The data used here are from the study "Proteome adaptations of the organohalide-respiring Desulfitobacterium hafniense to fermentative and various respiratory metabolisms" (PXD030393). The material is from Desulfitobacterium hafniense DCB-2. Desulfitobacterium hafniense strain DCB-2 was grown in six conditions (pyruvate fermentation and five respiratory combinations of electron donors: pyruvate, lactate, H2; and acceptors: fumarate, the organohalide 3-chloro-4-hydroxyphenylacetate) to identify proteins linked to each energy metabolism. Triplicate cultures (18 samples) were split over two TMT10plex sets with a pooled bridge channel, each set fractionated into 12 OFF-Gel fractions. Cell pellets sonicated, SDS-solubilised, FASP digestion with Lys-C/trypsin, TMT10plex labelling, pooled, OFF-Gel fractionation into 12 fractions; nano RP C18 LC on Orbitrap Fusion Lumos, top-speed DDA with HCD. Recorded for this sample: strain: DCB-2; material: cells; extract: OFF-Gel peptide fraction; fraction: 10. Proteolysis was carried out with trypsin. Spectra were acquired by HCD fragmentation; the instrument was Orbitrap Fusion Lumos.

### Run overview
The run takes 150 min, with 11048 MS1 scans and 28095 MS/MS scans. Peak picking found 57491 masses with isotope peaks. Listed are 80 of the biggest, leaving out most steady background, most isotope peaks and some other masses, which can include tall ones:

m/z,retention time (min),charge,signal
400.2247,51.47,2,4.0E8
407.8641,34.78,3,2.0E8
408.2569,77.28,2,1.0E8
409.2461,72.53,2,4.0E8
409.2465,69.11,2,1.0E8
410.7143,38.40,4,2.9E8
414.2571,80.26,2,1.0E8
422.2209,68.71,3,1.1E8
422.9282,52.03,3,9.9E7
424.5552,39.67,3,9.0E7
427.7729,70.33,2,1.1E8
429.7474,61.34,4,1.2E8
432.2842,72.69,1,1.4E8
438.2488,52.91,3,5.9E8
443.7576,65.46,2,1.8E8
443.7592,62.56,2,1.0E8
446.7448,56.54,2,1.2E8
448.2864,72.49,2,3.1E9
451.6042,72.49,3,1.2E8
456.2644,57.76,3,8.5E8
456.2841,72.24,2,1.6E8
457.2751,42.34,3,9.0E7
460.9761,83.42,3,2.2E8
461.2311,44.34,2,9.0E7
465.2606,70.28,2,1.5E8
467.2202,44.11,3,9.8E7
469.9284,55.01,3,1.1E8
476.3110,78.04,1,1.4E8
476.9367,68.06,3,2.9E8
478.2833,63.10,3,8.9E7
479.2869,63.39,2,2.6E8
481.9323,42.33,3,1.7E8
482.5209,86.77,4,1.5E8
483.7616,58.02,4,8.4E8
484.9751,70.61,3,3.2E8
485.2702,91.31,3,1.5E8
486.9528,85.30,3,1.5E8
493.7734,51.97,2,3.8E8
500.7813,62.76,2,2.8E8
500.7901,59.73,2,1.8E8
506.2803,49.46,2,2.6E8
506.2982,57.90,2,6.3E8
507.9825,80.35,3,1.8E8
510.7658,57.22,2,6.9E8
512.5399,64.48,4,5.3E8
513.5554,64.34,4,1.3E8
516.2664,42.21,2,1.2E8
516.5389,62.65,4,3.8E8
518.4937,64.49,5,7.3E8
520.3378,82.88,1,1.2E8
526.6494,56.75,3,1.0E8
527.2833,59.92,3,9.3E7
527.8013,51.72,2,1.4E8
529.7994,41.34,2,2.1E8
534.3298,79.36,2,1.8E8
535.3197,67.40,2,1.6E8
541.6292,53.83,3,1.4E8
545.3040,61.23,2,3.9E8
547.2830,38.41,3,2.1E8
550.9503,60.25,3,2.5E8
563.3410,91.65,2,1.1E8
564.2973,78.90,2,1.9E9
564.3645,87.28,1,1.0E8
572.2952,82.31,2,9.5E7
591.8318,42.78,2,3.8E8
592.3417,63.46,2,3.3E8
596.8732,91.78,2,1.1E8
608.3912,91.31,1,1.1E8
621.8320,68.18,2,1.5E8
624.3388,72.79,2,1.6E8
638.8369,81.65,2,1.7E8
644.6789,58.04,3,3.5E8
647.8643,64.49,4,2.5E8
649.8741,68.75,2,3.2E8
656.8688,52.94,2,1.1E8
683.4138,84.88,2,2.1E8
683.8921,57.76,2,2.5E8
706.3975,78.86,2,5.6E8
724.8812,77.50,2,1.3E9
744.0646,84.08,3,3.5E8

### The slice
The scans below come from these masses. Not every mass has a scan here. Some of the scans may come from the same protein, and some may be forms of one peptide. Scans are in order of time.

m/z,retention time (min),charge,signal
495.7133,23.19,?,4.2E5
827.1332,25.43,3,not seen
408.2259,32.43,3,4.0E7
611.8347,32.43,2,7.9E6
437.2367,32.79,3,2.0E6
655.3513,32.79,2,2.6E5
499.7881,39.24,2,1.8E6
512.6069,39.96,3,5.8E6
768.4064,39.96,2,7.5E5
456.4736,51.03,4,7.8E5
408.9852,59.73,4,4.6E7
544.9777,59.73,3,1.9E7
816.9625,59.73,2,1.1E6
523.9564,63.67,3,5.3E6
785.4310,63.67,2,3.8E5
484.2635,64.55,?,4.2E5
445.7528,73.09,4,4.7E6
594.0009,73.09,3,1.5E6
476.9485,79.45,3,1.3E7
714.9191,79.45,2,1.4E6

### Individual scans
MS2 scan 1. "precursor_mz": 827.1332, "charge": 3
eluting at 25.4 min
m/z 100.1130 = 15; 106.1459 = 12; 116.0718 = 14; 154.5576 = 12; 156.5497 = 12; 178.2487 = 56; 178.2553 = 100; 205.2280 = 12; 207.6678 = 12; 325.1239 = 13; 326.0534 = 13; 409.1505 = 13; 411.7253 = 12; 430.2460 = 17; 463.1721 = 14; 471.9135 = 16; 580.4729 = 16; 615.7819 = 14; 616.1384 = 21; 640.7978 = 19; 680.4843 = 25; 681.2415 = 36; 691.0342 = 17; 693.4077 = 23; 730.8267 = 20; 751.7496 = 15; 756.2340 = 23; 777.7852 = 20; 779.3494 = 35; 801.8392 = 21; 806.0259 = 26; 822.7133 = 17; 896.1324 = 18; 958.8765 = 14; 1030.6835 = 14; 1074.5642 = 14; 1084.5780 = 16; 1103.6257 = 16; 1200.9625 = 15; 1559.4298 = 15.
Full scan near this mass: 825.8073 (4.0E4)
Assigned peaks: no assignments
Putative IDs: no confident match

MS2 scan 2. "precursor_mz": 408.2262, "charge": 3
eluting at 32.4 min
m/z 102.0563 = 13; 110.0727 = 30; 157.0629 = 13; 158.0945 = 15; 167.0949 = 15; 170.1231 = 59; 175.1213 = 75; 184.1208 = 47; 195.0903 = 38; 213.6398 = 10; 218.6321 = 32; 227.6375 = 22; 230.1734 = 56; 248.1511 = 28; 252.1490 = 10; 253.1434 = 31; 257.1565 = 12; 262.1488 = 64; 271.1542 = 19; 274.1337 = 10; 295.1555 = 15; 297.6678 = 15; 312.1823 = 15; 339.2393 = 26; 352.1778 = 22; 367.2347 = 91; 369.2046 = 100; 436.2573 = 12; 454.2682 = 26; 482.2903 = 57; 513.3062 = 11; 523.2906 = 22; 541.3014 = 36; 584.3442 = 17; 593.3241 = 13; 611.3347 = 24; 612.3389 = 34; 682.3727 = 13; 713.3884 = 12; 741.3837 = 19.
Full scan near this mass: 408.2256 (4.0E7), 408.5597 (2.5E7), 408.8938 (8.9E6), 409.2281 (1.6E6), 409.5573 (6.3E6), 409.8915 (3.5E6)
Assigned peaks: 175.1213 y1 | 312.1823 y2 | 369.2046 y3 | 482.2903 y4 | 611.3347 y5 | 682.3727 y6 | 367.2347 b1 | 184.1208 b1^2 | 454.2682 b2 | 227.6375 b2^2 | 541.3014 b3 | 271.1542 b3^2 | 612.3389 b4 | 741.3837 b5 | 158.0945 y1-NH3 | 295.1555 y2-NH3 | 352.1778 y3-NH3 | 593.3241 y5-H2O | 436.2573 b2-H2O | 218.6321 b2-H2O^2 | 523.2906 b3-H2O | 262.1488 b3-H2O^2 | 297.6678 b4-H2O^2 | 339.2393 a1 | 513.3062 a3 | 584.3442 a4 | 713.3884 a5 | 167.0949 internal GH-CO | 195.0903 internal GH | 102.0563 imm E | 110.0727 imm H | 230.1734 whole tag
Putative IDs:
- [TMT6plex]-HSSAEIGHR, firm, 99%
Protein: Nicotinate-nucleotide--dimethylbenzimidazole phosphoribosyltransferase (cobT, B8G2F3)

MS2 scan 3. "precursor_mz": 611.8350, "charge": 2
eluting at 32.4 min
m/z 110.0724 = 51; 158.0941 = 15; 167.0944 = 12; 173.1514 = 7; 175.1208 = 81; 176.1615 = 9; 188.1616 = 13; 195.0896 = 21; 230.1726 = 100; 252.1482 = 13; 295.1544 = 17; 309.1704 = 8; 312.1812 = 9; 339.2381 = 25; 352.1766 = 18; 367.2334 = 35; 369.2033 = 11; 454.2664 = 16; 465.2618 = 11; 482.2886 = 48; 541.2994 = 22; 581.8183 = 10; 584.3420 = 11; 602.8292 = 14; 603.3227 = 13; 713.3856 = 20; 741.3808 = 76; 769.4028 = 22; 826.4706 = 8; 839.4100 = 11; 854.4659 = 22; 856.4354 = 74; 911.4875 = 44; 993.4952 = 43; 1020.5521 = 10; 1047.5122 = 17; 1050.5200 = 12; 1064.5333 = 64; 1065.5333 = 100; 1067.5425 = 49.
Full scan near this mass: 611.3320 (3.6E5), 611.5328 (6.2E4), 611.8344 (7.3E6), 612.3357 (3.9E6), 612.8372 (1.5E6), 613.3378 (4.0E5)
The same neutral mass as scan 2, in a different charge state and at about the same time. Shared peaks include scan 2's b1, b2, b3, b5, y1, y2, y3 and y4.
Assigned peaks: 175.1208 y1 | 312.1812 y2 | 369.2033 y3 | 482.2886 y4 | 769.4028 y7 | 856.4354 y8 | 367.2334 b1 | 454.2664 b2 | 541.2994 b3 | 741.3808 b5 | 854.4659 b6 | 911.4875 b7 | 158.0941 y1-NH3 | 295.1544 y2-NH3 | 352.1766 y3-NH3 | 465.2618 y4-NH3 | 839.4100 y8-NH3 | 339.2381 a1 | 713.3856 a5 | 826.4706 a6 | 602.8292 precursor-H2O^2 | 603.3227 precursor-NH3^2 | 167.0944 internal GH-CO | 195.0896 internal GH | 110.0724 imm H | 230.1726 whole tag
Putative IDs:
- [TMT6plex]-HSSAEIGHR, firm, 99%
Protein: Nicotinate-nucleotide--dimethylbenzimidazole phosphoribosyltransferase (cobT, B8G2F3)

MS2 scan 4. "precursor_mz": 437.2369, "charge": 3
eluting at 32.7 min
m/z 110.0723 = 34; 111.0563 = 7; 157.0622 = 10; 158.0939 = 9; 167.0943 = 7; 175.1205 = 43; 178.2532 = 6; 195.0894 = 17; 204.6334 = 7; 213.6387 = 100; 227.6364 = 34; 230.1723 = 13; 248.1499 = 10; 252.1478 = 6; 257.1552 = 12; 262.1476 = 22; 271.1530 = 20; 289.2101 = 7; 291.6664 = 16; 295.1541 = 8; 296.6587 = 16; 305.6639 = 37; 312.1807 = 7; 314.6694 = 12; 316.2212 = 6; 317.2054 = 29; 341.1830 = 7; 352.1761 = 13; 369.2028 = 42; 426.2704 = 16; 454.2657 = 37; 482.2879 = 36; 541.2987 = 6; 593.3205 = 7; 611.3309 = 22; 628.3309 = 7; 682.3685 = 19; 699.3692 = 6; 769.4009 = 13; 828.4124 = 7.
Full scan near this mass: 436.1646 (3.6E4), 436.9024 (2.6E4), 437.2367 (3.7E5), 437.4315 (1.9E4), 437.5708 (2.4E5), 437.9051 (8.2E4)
Against scan 2, the neutral mass is about 87.03 Da heavier. Shared peaks include that scan's y1, y2, y3, y4, y5 and y6. Moved by the same mass, divided by the ion's charge: that scan's b1 to 454.2657 (b2 here), b1^2 to 227.6364 (b2^2 here), b2 to 541.2987 (b3 here), b2^2 to 271.1530 (b3^2 here), b3 to 628.3309 (b4 here).
Assigned peaks: 175.1205 y1 | 312.1807 y2 | 369.2028 y3 | 482.2879 y4 | 611.3309 y5 | 682.3685 y6 | 769.4009 y7 | 317.2054 b1 | 454.2657 b2 | 227.6364 b2^2 | 541.2987 b3 | 271.1530 b3^2 | 628.3309 b4 | 314.6694 b4^2 | 699.3692 b5 | 828.4124 b6 | 158.0939 y1-NH3 | 295.1541 y2-NH3 | 352.1761 y3-NH3 | 593.3205 y5-H2O | 262.1476 b3-H2O^2 | 305.6639 b4-H2O^2 | 341.1830 b5-H2O^2 | 289.2101 a1 | 426.2704 a2 | 167.0943 internal GH-CO | 195.0894 internal GH | 110.0723 imm H | 230.1723 whole tag
Putative IDs:
- [TMT6plex]-SHSSAEIGHR, firm, 99%
Protein: Nicotinate-nucleotide--dimethylbenzimidazole phosphoribosyltransferase (cobT, B8G2F3)

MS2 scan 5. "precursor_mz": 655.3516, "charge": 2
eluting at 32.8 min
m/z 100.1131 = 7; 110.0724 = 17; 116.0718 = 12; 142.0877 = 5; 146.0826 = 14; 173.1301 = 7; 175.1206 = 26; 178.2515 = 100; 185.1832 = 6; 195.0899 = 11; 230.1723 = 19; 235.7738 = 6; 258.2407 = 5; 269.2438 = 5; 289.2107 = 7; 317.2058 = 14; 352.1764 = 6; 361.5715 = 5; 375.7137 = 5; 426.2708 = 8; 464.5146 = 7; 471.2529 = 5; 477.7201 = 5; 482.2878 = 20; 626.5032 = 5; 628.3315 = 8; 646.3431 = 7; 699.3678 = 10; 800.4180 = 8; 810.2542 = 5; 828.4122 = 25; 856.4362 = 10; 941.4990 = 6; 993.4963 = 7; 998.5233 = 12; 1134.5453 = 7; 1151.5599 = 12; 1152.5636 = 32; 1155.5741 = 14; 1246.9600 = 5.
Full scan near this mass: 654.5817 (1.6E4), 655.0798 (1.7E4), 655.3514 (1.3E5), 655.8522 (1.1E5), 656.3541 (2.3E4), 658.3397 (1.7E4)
Same neutral mass as scan 4, at another charge and at about the same time. Shared peaks include scan 4's b1, b4, b5, b6, y1 and y4.
Assigned peaks: 175.1206 y1 | 482.2878 y4 | 856.4362 y8 | 993.4963 y9 | 317.2058 b1 | 628.3315 b4 | 699.3678 b5 | 828.4122 b6 | 941.4990 b7 | 471.2529 b7^2 | 998.5233 b8 | 352.1764 y3-NH3 | 289.2107 a1 | 426.2708 a2 | 800.4180 a6 | 646.3431 precursor-H2O^2 | 110.0724 imm H | 230.1723 whole tag
Putative IDs:
- [TMT6plex]-SHSSAEIGHR, firm, 99%
Protein: Nicotinate-nucleotide--dimethylbenzimidazole phosphoribosyltransferase (cobT, B8G2F3)

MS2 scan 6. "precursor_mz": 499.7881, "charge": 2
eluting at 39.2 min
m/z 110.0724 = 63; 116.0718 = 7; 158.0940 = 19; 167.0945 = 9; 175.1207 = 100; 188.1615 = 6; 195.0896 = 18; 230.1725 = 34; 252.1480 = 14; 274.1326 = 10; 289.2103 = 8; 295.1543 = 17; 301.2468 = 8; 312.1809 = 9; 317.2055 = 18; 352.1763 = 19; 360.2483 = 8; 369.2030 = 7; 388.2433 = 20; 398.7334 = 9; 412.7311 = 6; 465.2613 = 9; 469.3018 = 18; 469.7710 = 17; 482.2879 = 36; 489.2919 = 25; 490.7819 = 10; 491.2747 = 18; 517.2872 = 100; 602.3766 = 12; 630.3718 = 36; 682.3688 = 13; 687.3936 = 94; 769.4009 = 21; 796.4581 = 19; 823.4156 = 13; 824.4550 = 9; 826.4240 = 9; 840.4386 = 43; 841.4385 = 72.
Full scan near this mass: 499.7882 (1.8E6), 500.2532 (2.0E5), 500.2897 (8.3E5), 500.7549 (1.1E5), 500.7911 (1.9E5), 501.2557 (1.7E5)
Compared with scan 3, this peptide measures about 224.09 Da lighter. Shared peaks include that scan's y1, y2, y3 and y4. Moved by the same mass: scan 3's b3 to 317.2055 (b1 here), b5 to 517.2872 (b3 here), b6 to 630.3718 (b4 here), b7 to 687.3936 (b5 here).
Assigned peaks: 175.1207 y1 | 312.1809 y2 | 369.2030 y3 | 482.2879 y4 | 682.3688 y6 | 317.2055 b1 | 388.2433 b2 | 517.2872 b3 | 630.3718 b4 | 687.3936 b5 | 824.4550 b6 | 412.7311 b6^2 | 158.0940 y1-NH3 | 295.1543 y2-NH3 | 352.1763 y3-NH3 | 465.2613 y4-NH3 | 289.2103 a1 | 360.2483 a2 | 489.2919 a3 | 602.3766 a4 | 796.4581 a6 | 490.7819 precursor-H2O^2 | 491.2747 precursor-NH3^2 | 167.0945 internal GH-CO | 195.0896 internal GH | 110.0724 imm H | 230.1725 whole tag
Putative IDs:
- [TMT6plex]-SAEIGHR, firm, 99%
Protein: Nicotinate-nucleotide--dimethylbenzimidazole phosphoribosyltransferase (cobT, B8G2F3)

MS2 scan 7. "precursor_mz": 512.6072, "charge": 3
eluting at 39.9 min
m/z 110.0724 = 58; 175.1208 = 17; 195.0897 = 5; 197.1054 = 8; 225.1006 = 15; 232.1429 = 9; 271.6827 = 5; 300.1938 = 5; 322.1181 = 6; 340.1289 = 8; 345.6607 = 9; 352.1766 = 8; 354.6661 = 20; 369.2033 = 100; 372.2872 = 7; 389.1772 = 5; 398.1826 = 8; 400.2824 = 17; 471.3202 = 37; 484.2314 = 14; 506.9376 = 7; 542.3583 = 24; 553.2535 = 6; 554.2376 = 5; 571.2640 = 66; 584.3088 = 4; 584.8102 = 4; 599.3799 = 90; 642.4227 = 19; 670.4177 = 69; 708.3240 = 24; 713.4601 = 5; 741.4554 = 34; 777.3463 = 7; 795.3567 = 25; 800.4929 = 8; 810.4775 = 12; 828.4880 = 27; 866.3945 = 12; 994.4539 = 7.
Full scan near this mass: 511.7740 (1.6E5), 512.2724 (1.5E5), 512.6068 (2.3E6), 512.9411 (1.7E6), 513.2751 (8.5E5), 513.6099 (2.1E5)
Assigned peaks: 175.1208 y1 | 232.1429 y2 | 369.2033 y3 | 484.2314 y4 | 571.2640 y5 | 708.3240 y6 | 354.6661 y6^2 | 795.3567 y7 | 398.1826 y7^2 | 866.3945 y8 | 994.4539 y10 | 400.2824 b2 | 471.3202 b3 | 542.3583 b4 | 599.3799 b5 | 670.4177 b6 | 741.4554 b7 | 828.4880 b8 | 584.3088 b11^2 | 352.1766 y3-NH3 | 553.2535 y5-H2O | 554.2376 y5-NH3 | 345.6607 y6-H2O^2 | 777.3463 y7-H2O | 389.1772 y7-H2O^2 | 810.4775 b8-H2O | 372.2872 a2 | 642.4227 a6 | 713.4601 a7 | 800.4929 a8 | 195.0897 internal HG | 197.1054 internal SH-CO | 225.1006 internal SH | 322.1181 internal HSD-H2O | 340.1289 internal HSD | 110.0724 imm H | 584.8102 b11^2 iso1
Putative IDs:
- [TMT6plex]-GIAAGAASHSDHGR, firm, 99%
Protein: Carbon monoxide dehydrogenase (Dhaf_3792, B8FRP8)

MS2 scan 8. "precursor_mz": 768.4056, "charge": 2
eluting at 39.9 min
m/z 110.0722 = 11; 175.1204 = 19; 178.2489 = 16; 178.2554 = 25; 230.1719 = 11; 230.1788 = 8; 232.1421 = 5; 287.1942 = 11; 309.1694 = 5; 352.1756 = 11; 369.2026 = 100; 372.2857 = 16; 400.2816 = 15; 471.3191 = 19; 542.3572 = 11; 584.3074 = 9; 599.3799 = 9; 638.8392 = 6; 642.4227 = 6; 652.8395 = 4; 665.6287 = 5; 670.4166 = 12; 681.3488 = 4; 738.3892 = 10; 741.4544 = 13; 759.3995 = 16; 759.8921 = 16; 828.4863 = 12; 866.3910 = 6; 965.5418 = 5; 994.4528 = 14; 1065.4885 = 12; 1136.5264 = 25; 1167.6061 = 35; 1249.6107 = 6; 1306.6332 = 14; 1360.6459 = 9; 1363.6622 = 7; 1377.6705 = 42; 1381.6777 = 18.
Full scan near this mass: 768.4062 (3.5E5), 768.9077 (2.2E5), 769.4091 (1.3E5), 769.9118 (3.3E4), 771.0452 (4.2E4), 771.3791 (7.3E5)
Same neutral mass as scan 7, in a different charge state and at about the same time. Recurring here: scan 7's b7, b8, b11^2, y1, y2, y3, y8 and y10.
Assigned peaks: 175.1204 y1 | 232.1421 y2 | 369.2026 y3 | 866.3910 y8 | 994.4528 y10 | 1065.4885 y11 | 1136.5264 y12 | 1249.6107 y13 | 287.1942 b1 | 400.2816 b2 | 471.3191 b3 | 542.3572 b4 | 599.3799 b5 | 670.4166 b6 | 741.4544 b7 | 828.4863 b8 | 965.5418 b9 | 1167.6061 b11 | 584.3074 b11^2 | 652.8395 b12^2 | 681.3488 b13^2 | 352.1756 y3-NH3 | 372.2857 a2 | 642.4227 a6 | 759.3995 precursor-H2O^2 | 759.8921 precursor-NH3^2 | 110.0722 imm H | 230.1719 whole tag
Putative IDs:
- [TMT6plex]-GIAAGAASHSDHGR, firm, 99%
Protein: Carbon monoxide dehydrogenase (Dhaf_3792, B8FRP8)

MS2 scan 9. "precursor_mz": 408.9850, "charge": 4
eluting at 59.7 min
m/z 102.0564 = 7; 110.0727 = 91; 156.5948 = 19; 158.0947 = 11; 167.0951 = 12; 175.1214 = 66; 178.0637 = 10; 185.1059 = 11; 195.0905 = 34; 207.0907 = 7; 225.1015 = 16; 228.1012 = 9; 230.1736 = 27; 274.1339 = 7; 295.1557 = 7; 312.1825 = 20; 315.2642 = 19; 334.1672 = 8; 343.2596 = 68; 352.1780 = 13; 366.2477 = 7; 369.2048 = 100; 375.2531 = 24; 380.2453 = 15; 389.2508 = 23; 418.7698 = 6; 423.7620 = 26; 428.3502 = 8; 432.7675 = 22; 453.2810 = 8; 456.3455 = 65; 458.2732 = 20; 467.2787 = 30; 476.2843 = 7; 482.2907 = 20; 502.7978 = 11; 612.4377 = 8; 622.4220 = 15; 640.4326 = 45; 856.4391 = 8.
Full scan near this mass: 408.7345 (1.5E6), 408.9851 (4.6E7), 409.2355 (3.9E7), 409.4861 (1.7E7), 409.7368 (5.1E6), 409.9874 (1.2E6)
Compared with scan 4, this peptide measures about 323.22 Da heavier. Recurring here: that scan's y1, y2, y3 and y4. Moved by the same mass, divided by the ion's charge: that scan's b1 to 640.4326 (b4 here), b2^2 to 389.2508 (b5^2 here), b3^2 to 432.7675 (b6^2 here), b4^2 to 476.2843 (b7^2 here).
Assigned peaks: 175.1214 y1 | 312.1825 y2 | 156.5948 y2^2 | 369.2048 y3 | 185.1059 y3^2 | 482.2907 y4 | 856.4391 y8 | 343.2596 b1 | 456.3455 b2 | 640.4326 b4 | 389.2508 b5^2 | 432.7675 b6^2 | 476.2843 b7^2 | 158.0947 y1-NH3 | 295.1557 y2-NH3 | 352.1780 y3-NH3 | 622.4220 b4-H2O | 380.2453 b5-H2O^2 | 423.7620 b6-H2O^2 | 467.2787 b7-H2O^2 | 502.7978 b8-H2O^2 | 315.2642 a1 | 428.3502 a2 | 612.4377 a4 | 167.0951 internal GH-CO | 195.0905 internal GH | 207.0907 internal SH-H2O | 225.1015 internal SH | 102.0564 imm E | 110.0727 imm H | 230.1736 whole tag
Putative IDs:
- [TMT6plex]-LIPSHSSAEIGHR, firm, 99%
Protein: Nicotinate-nucleotide--dimethylbenzimidazole phosphoribosyltransferase (cobT, B8G2F3)

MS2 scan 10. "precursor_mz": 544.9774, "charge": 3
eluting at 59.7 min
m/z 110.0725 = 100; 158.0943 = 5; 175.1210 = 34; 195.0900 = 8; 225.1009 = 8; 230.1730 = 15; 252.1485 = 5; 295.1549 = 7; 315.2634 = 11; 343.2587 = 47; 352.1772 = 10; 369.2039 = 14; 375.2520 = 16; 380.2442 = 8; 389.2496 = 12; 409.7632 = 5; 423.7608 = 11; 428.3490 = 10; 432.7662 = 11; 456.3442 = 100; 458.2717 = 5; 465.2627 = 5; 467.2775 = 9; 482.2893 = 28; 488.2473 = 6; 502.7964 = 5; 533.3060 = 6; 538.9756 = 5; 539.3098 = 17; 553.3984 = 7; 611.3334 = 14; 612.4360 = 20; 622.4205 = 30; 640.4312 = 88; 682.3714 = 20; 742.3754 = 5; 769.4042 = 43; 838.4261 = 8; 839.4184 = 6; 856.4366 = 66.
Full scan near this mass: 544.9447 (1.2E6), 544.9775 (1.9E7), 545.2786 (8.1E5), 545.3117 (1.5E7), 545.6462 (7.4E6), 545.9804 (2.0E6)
Same neutral mass as scan 9, in a different charge state and at about the same time. The peaks in common include scan 9's b2, b4, b5^2, b6^2, y1, y3, y4 and y8.
Assigned peaks: 175.1210 y1 | 369.2039 y3 | 482.2893 y4 | 611.3334 y5 | 682.3714 y6 | 769.4042 y7 | 856.4366 y8 | 343.2587 b1 | 456.3442 b2 | 553.3984 b3 | 640.4312 b4 | 389.2496 b5^2 | 432.7662 b6^2 | 158.0943 y1-NH3 | 295.1549 y2-NH3 | 352.1772 y3-NH3 | 465.2627 y4-NH3 | 838.4261 y8-H2O | 839.4184 y8-NH3 | 488.2473 y9-H2O^2 | 622.4205 b4-H2O | 380.2442 b5-H2O^2 | 423.7608 b6-H2O^2 | 467.2775 b7-H2O^2 | 502.7964 b8-H2O^2 | 315.2634 a1 | 428.3490 a2 | 612.4360 a4 | 538.9756 precursor-H2O^3 | 195.0900 internal GH | 225.1009 internal SH | 110.0725 imm H | 230.1730 whole tag
Putative IDs:
- [TMT6plex]-LIPSHSSAEIGHR, firm, 99%
Protein: Nicotinate-nucleotide--dimethylbenzimidazole phosphoribosyltransferase (cobT, B8G2F3)

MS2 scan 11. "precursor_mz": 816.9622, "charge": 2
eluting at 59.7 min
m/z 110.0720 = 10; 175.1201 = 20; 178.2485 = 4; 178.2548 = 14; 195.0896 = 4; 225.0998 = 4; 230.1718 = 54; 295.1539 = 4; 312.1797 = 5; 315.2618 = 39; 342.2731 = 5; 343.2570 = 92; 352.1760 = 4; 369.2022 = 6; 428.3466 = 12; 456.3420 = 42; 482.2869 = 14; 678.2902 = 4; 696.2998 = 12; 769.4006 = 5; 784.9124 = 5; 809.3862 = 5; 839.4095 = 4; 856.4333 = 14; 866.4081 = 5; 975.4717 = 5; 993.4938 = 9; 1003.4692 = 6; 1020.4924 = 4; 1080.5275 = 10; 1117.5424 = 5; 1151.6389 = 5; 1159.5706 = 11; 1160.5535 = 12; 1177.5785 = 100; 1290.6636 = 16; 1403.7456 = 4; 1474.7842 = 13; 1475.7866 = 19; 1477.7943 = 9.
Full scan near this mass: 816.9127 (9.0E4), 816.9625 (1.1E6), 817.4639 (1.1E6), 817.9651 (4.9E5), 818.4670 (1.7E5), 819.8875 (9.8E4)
Same neutral mass as scan 10, at another charge and at about the same time. Recurring here: scan 10's b1, b2, y1, y3, y4, y7 and y8.
Assigned peaks: 175.1201 y1 | 312.1797 y2 | 369.2022 y3 | 482.2869 y4 | 769.4006 y7 | 856.4333 y8 | 993.4938 y9 | 1080.5275 y10 | 1177.5785 y11 | 1290.6636 y12 | 343.2570 b1 | 456.3420 b2 | 1151.6389 b9 | 295.1539 y2-NH3 | 352.1760 y3-NH3 | 839.4095 y8-NH3 | 1159.5706 y11-H2O | 1160.5535 y11-NH3 | 315.2618 a1 | 428.3466 a2 | 195.0896 internal GH | 225.0998 internal SH | 110.0720 imm H | 230.1718 whole tag
Putative IDs:
- [TMT6plex]-LIPSHSSAEIGHR, firm, 99%
Protein: Nicotinate-nucleotide--dimethylbenzimidazole phosphoribosyltransferase (cobT, B8G2F3)

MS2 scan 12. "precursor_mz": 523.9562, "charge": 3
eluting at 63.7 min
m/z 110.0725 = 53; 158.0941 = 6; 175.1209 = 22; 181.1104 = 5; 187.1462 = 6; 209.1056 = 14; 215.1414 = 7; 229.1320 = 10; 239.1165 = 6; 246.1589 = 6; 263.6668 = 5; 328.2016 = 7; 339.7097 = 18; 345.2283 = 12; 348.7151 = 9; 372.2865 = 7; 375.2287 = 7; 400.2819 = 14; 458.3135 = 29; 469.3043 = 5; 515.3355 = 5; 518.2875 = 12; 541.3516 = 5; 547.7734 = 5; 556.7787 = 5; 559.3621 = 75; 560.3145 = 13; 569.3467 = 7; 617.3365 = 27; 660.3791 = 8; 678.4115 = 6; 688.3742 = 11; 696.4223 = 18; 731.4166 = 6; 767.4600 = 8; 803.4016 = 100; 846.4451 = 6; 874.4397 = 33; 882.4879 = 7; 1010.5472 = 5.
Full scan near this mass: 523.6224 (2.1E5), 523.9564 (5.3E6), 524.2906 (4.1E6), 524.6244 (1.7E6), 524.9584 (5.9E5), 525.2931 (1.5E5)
Assigned peaks: 175.1209 y1 | 246.1589 y2 | 345.2283 y3 | 458.3135 y4 | 559.3621 y5 | 696.4223 y6 | 348.7151 y6^2 | 767.4600 y7 | 882.4879 y8 | 1010.5472 y10 | 400.2819 b2 | 560.3145 b3 | 617.3365 b4 | 688.3742 b5 | 803.4016 b6 | 874.4397 b7 | 556.7787 b9^2 | 158.0941 y1-NH3 | 229.1320 y2-NH3 | 328.2016 y3-NH3 | 541.3516 y5-H2O | 678.4115 y6-H2O | 339.7097 y6-H2O^2 | 375.2287 y7-H2O^2 | 547.7734 b9-H2O^2 | 372.2865 a2 | 660.3791 a5 | 846.4451 a7 | 181.1104 internal AH-CO | 187.1462 internal TI-CO | 209.1056 internal AH | 215.1414 internal TI | 239.1165 internal HT | 110.0725 imm H
Putative IDs:
- [TMT6plex]-GIC[Carbamidomethyl]GADAHTIVAR, firm, 99%
Protein: Carbon monoxide dehydrogenase (Dhaf_3792, B8FRP8)

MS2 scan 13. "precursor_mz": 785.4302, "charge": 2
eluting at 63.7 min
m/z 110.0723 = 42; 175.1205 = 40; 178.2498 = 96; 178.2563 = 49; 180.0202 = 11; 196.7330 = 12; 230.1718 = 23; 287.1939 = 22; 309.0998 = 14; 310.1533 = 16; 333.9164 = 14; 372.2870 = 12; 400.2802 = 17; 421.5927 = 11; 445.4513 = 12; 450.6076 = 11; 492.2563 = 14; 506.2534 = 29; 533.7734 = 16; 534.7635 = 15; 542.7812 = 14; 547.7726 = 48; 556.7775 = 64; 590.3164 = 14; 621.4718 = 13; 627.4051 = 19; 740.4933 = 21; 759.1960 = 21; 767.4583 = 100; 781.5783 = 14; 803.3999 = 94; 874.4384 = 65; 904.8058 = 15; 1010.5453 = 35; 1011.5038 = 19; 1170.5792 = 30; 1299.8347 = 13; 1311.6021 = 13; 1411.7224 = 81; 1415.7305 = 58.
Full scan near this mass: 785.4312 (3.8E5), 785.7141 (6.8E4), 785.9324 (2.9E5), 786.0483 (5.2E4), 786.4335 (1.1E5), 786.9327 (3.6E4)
Same neutral mass as scan 12, at another charge and at about the same time. Shared peaks include scan 12's b2, b6, b7, b9^2, y1, y7 and y10.
Assigned peaks: 175.1205 y1 | 767.4583 y7 | 1010.5453 y10 | 1170.5792 y11 | 287.1939 b1 | 400.2802 b2 | 803.3999 b6 | 874.4384 b7 | 1011.5038 b8 | 506.2534 b8^2 | 556.7775 b9^2 | 547.7726 b9-H2O^2 | 372.2870 a2 | 310.1533 internal AHT | 110.0723 imm H | 230.1718 whole tag
Putative IDs:
- [TMT6plex]-GIC[Carbamidomethyl]GADAHTIVAR, firm, 99%
Protein: Carbon monoxide dehydrogenase (Dhaf_3792, B8FRP8)

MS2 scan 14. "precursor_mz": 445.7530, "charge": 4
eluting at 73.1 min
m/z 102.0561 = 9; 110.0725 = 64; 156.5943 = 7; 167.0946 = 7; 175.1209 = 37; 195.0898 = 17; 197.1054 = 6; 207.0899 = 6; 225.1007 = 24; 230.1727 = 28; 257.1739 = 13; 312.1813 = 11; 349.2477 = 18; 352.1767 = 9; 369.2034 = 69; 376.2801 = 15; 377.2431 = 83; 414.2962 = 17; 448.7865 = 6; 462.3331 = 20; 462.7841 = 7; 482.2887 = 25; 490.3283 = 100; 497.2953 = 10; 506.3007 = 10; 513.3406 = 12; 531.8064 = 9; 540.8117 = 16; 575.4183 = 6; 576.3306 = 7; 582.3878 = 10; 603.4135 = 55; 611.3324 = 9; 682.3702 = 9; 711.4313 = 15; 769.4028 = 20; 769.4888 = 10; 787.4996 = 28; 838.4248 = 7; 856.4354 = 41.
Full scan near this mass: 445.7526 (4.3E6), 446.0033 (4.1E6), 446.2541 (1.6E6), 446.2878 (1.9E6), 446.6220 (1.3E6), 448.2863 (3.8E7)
Against scan 9, the neutral mass is about 147.07 Da heavier. The peaks in common include that scan's y1, y2, y2^2, y3, y4 and y8. Shifted by that mass, divided by the ion's charge: scan 9's b1 to 490.3283 (b2 here), b2 to 603.4135 (b3 here), b4 to 787.4996 (b5 here), b5^2 to 462.7841 (b6^2 here), b6^2 to 506.3007 (b7^2 here).
Assigned peaks: 175.1209 y1 | 312.1813 y2 | 156.5943 y2^2 | 369.2034 y3 | 482.2887 y4 | 611.3324 y5 | 682.3702 y6 | 769.4028 y7 | 856.4354 y8 | 377.2431 b1 | 490.3283 b2 | 603.4135 b3 | 787.4996 b5 | 462.7841 b6^2 | 506.3007 b7^2 | 352.1767 y3-NH3 | 838.4248 y8-H2O | 769.4888 b5-H2O | 497.2953 b7-H2O^2 | 540.8117 b8-H2O^2 | 576.3306 b9-H2O^2 | 349.2477 a1 | 462.3331 a2 | 575.4183 a3 | 167.0946 internal GH-CO | 195.0898 internal GH | 197.1054 internal SH-CO | 207.0899 internal SH-H2O | 225.1007 internal SH | 102.0561 imm E | 110.0725 imm H | 230.1727 whole tag
Putative IDs:
- [TMT6plex]-FLIPSHSSAEIGHR, firm, 99%
Protein: Nicotinate-nucleotide--dimethylbenzimidazole phosphoribosyltransferase (cobT, B8G2F3)

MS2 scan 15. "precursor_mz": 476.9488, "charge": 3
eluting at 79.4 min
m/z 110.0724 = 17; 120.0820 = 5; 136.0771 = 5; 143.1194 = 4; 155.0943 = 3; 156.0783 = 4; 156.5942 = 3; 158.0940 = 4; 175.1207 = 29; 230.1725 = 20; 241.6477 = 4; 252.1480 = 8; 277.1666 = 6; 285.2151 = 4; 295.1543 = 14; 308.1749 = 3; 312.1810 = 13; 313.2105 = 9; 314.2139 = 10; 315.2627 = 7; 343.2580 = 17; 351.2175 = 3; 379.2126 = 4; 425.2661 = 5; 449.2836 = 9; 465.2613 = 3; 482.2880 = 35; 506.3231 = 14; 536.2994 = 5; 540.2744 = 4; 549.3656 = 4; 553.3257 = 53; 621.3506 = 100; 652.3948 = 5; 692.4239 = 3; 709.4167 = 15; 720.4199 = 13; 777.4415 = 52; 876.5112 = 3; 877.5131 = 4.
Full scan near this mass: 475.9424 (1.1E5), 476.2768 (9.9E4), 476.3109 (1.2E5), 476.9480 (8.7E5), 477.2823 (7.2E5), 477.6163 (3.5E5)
Assigned peaks: 175.1207 y1 | 312.1810 y2 | 156.5942 y2^2 | 425.2661 y3 | 482.2880 y4 | 241.6477 y4^2 | 553.3257 y5 | 277.1666 y5^2 | 652.3948 y6 | 709.4167 y7 | 343.2580 b1 | 506.3231 b2 | 621.3506 b3 | 720.4199 b4 | 777.4415 b5 | 876.5112 b6 | 158.0940 y1-NH3 | 295.1543 y2-NH3 | 465.2613 y4-NH3 | 536.2994 y5-NH3 | 315.2627 a1 | 692.4239 a4 | 308.1749 internal GIH | 379.2126 internal AGIH | 110.0724 imm H | 136.0771 imm Y | 230.1725 whole tag
Putative IDs:
- [TMT6plex]-LYDVGVAGIHR, firm, 99%
Protein: 1-(5-phosphoribosyl)-5-amino-4-imidazole-carboxylate (AIR) carboxylase (Dhaf_2912, B8FYL2)

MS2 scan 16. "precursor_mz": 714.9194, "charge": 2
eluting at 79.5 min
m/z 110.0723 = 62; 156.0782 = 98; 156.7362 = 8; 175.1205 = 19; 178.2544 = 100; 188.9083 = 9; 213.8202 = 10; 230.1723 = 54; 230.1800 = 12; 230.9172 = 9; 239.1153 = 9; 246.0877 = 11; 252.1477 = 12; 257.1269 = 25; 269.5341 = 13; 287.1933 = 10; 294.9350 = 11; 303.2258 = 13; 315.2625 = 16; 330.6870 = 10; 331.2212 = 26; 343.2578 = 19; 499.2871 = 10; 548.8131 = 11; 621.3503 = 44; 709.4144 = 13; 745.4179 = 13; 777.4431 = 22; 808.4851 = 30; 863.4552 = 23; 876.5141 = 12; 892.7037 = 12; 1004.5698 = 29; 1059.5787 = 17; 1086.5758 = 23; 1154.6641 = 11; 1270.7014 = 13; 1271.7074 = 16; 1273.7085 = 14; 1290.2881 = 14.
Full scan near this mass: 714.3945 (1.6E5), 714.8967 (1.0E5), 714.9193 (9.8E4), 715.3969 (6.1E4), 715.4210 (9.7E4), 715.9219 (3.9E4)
The same neutral mass as scan 15, in a different charge state and at about the same time. Recurring here: scan 15's b1, b3, b5, b6, y1 and y7.
Assigned peaks: 175.1205 y1 | 709.4144 y7 | 808.4851 y8 | 1086.5758 y10 | 343.2578 b1 | 621.3503 b3 | 777.4431 b5 | 876.5141 b6 | 1004.5698 b8 | 315.2625 a1 | 110.0723 imm H | 230.1723 whole tag
Putative IDs:
- [TMT6plex]-LYDVGVAGIHR, firm, 99%
Protein: 1-(5-phosphoribosyl)-5-amino-4-imidazole-carboxylate (AIR) carboxylase (Dhaf_2912, B8FYL2)

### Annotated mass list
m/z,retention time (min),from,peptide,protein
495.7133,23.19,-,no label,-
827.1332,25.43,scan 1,no label,-
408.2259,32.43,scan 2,[TMT6plex]-HSSAEIGHR,cobT
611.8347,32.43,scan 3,[TMT6plex]-HSSAEIGHR,cobT
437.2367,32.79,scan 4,[TMT6plex]-SHSSAEIGHR,cobT
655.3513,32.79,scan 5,[TMT6plex]-SHSSAEIGHR,cobT
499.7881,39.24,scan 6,[TMT6plex]-SAEIGHR,cobT
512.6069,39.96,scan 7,[TMT6plex]-GIAAGAASHSDHGR,Carbon monoxide dehydrogenase (B8FRP8)
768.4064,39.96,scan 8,[TMT6plex]-GIAAGAASHSDHGR,Carbon monoxide dehydrogenase (B8FRP8)
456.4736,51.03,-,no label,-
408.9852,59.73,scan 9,[TMT6plex]-LIPSHSSAEIGHR,cobT
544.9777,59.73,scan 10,[TMT6plex]-LIPSHSSAEIGHR,cobT
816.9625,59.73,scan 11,[TMT6plex]-LIPSHSSAEIGHR,cobT
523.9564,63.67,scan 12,[TMT6plex]-GIC[Carbamidomethyl]GADAHTIVAR,Carbon monoxide dehydrogenase (B8FRP8)
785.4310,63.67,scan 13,[TMT6plex]-GIC[Carbamidomethyl]GADAHTIVAR,Carbon monoxide dehydrogenase (B8FRP8)
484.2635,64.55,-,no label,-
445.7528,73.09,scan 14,[TMT6plex]-FLIPSHSSAEIGHR,cobT
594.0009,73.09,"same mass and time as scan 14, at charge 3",[TMT6plex]-FLIPSHSSAEIGHR,cobT
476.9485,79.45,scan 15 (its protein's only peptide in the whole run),[TMT6plex]-LYDVGVAGIHR,1-(5-phosphoribosyl)-5-amino-4-imidazole-carboxylate (AIR) carboxylase (B8FYL2) (rests on one peptide)
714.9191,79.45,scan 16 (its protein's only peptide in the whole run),[TMT6plex]-LYDVGVAGIHR,1-(5-phosphoribosyl)-5-amino-4-imidazole-carboxylate (AIR) carboxylase (B8FYL2) (rests on one peptide)

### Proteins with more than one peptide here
- Scans 2, 3, 4, 5, 6, 9, 10, 11 and 14: 5 peptides of Nicotinate-nucleotide--dimethylbenzimidazole phosphoribosyltransferase (cobT, B8G2F3). These scans cover residues 302-315 of its 368 residues.
- Scans 7, 8, 12 and 13: 2 peptides of Carbon monoxide dehydrogenase (Dhaf_3792, B8FRP8). These scans cover residues 66-78 and 83-96 of its 635 residues.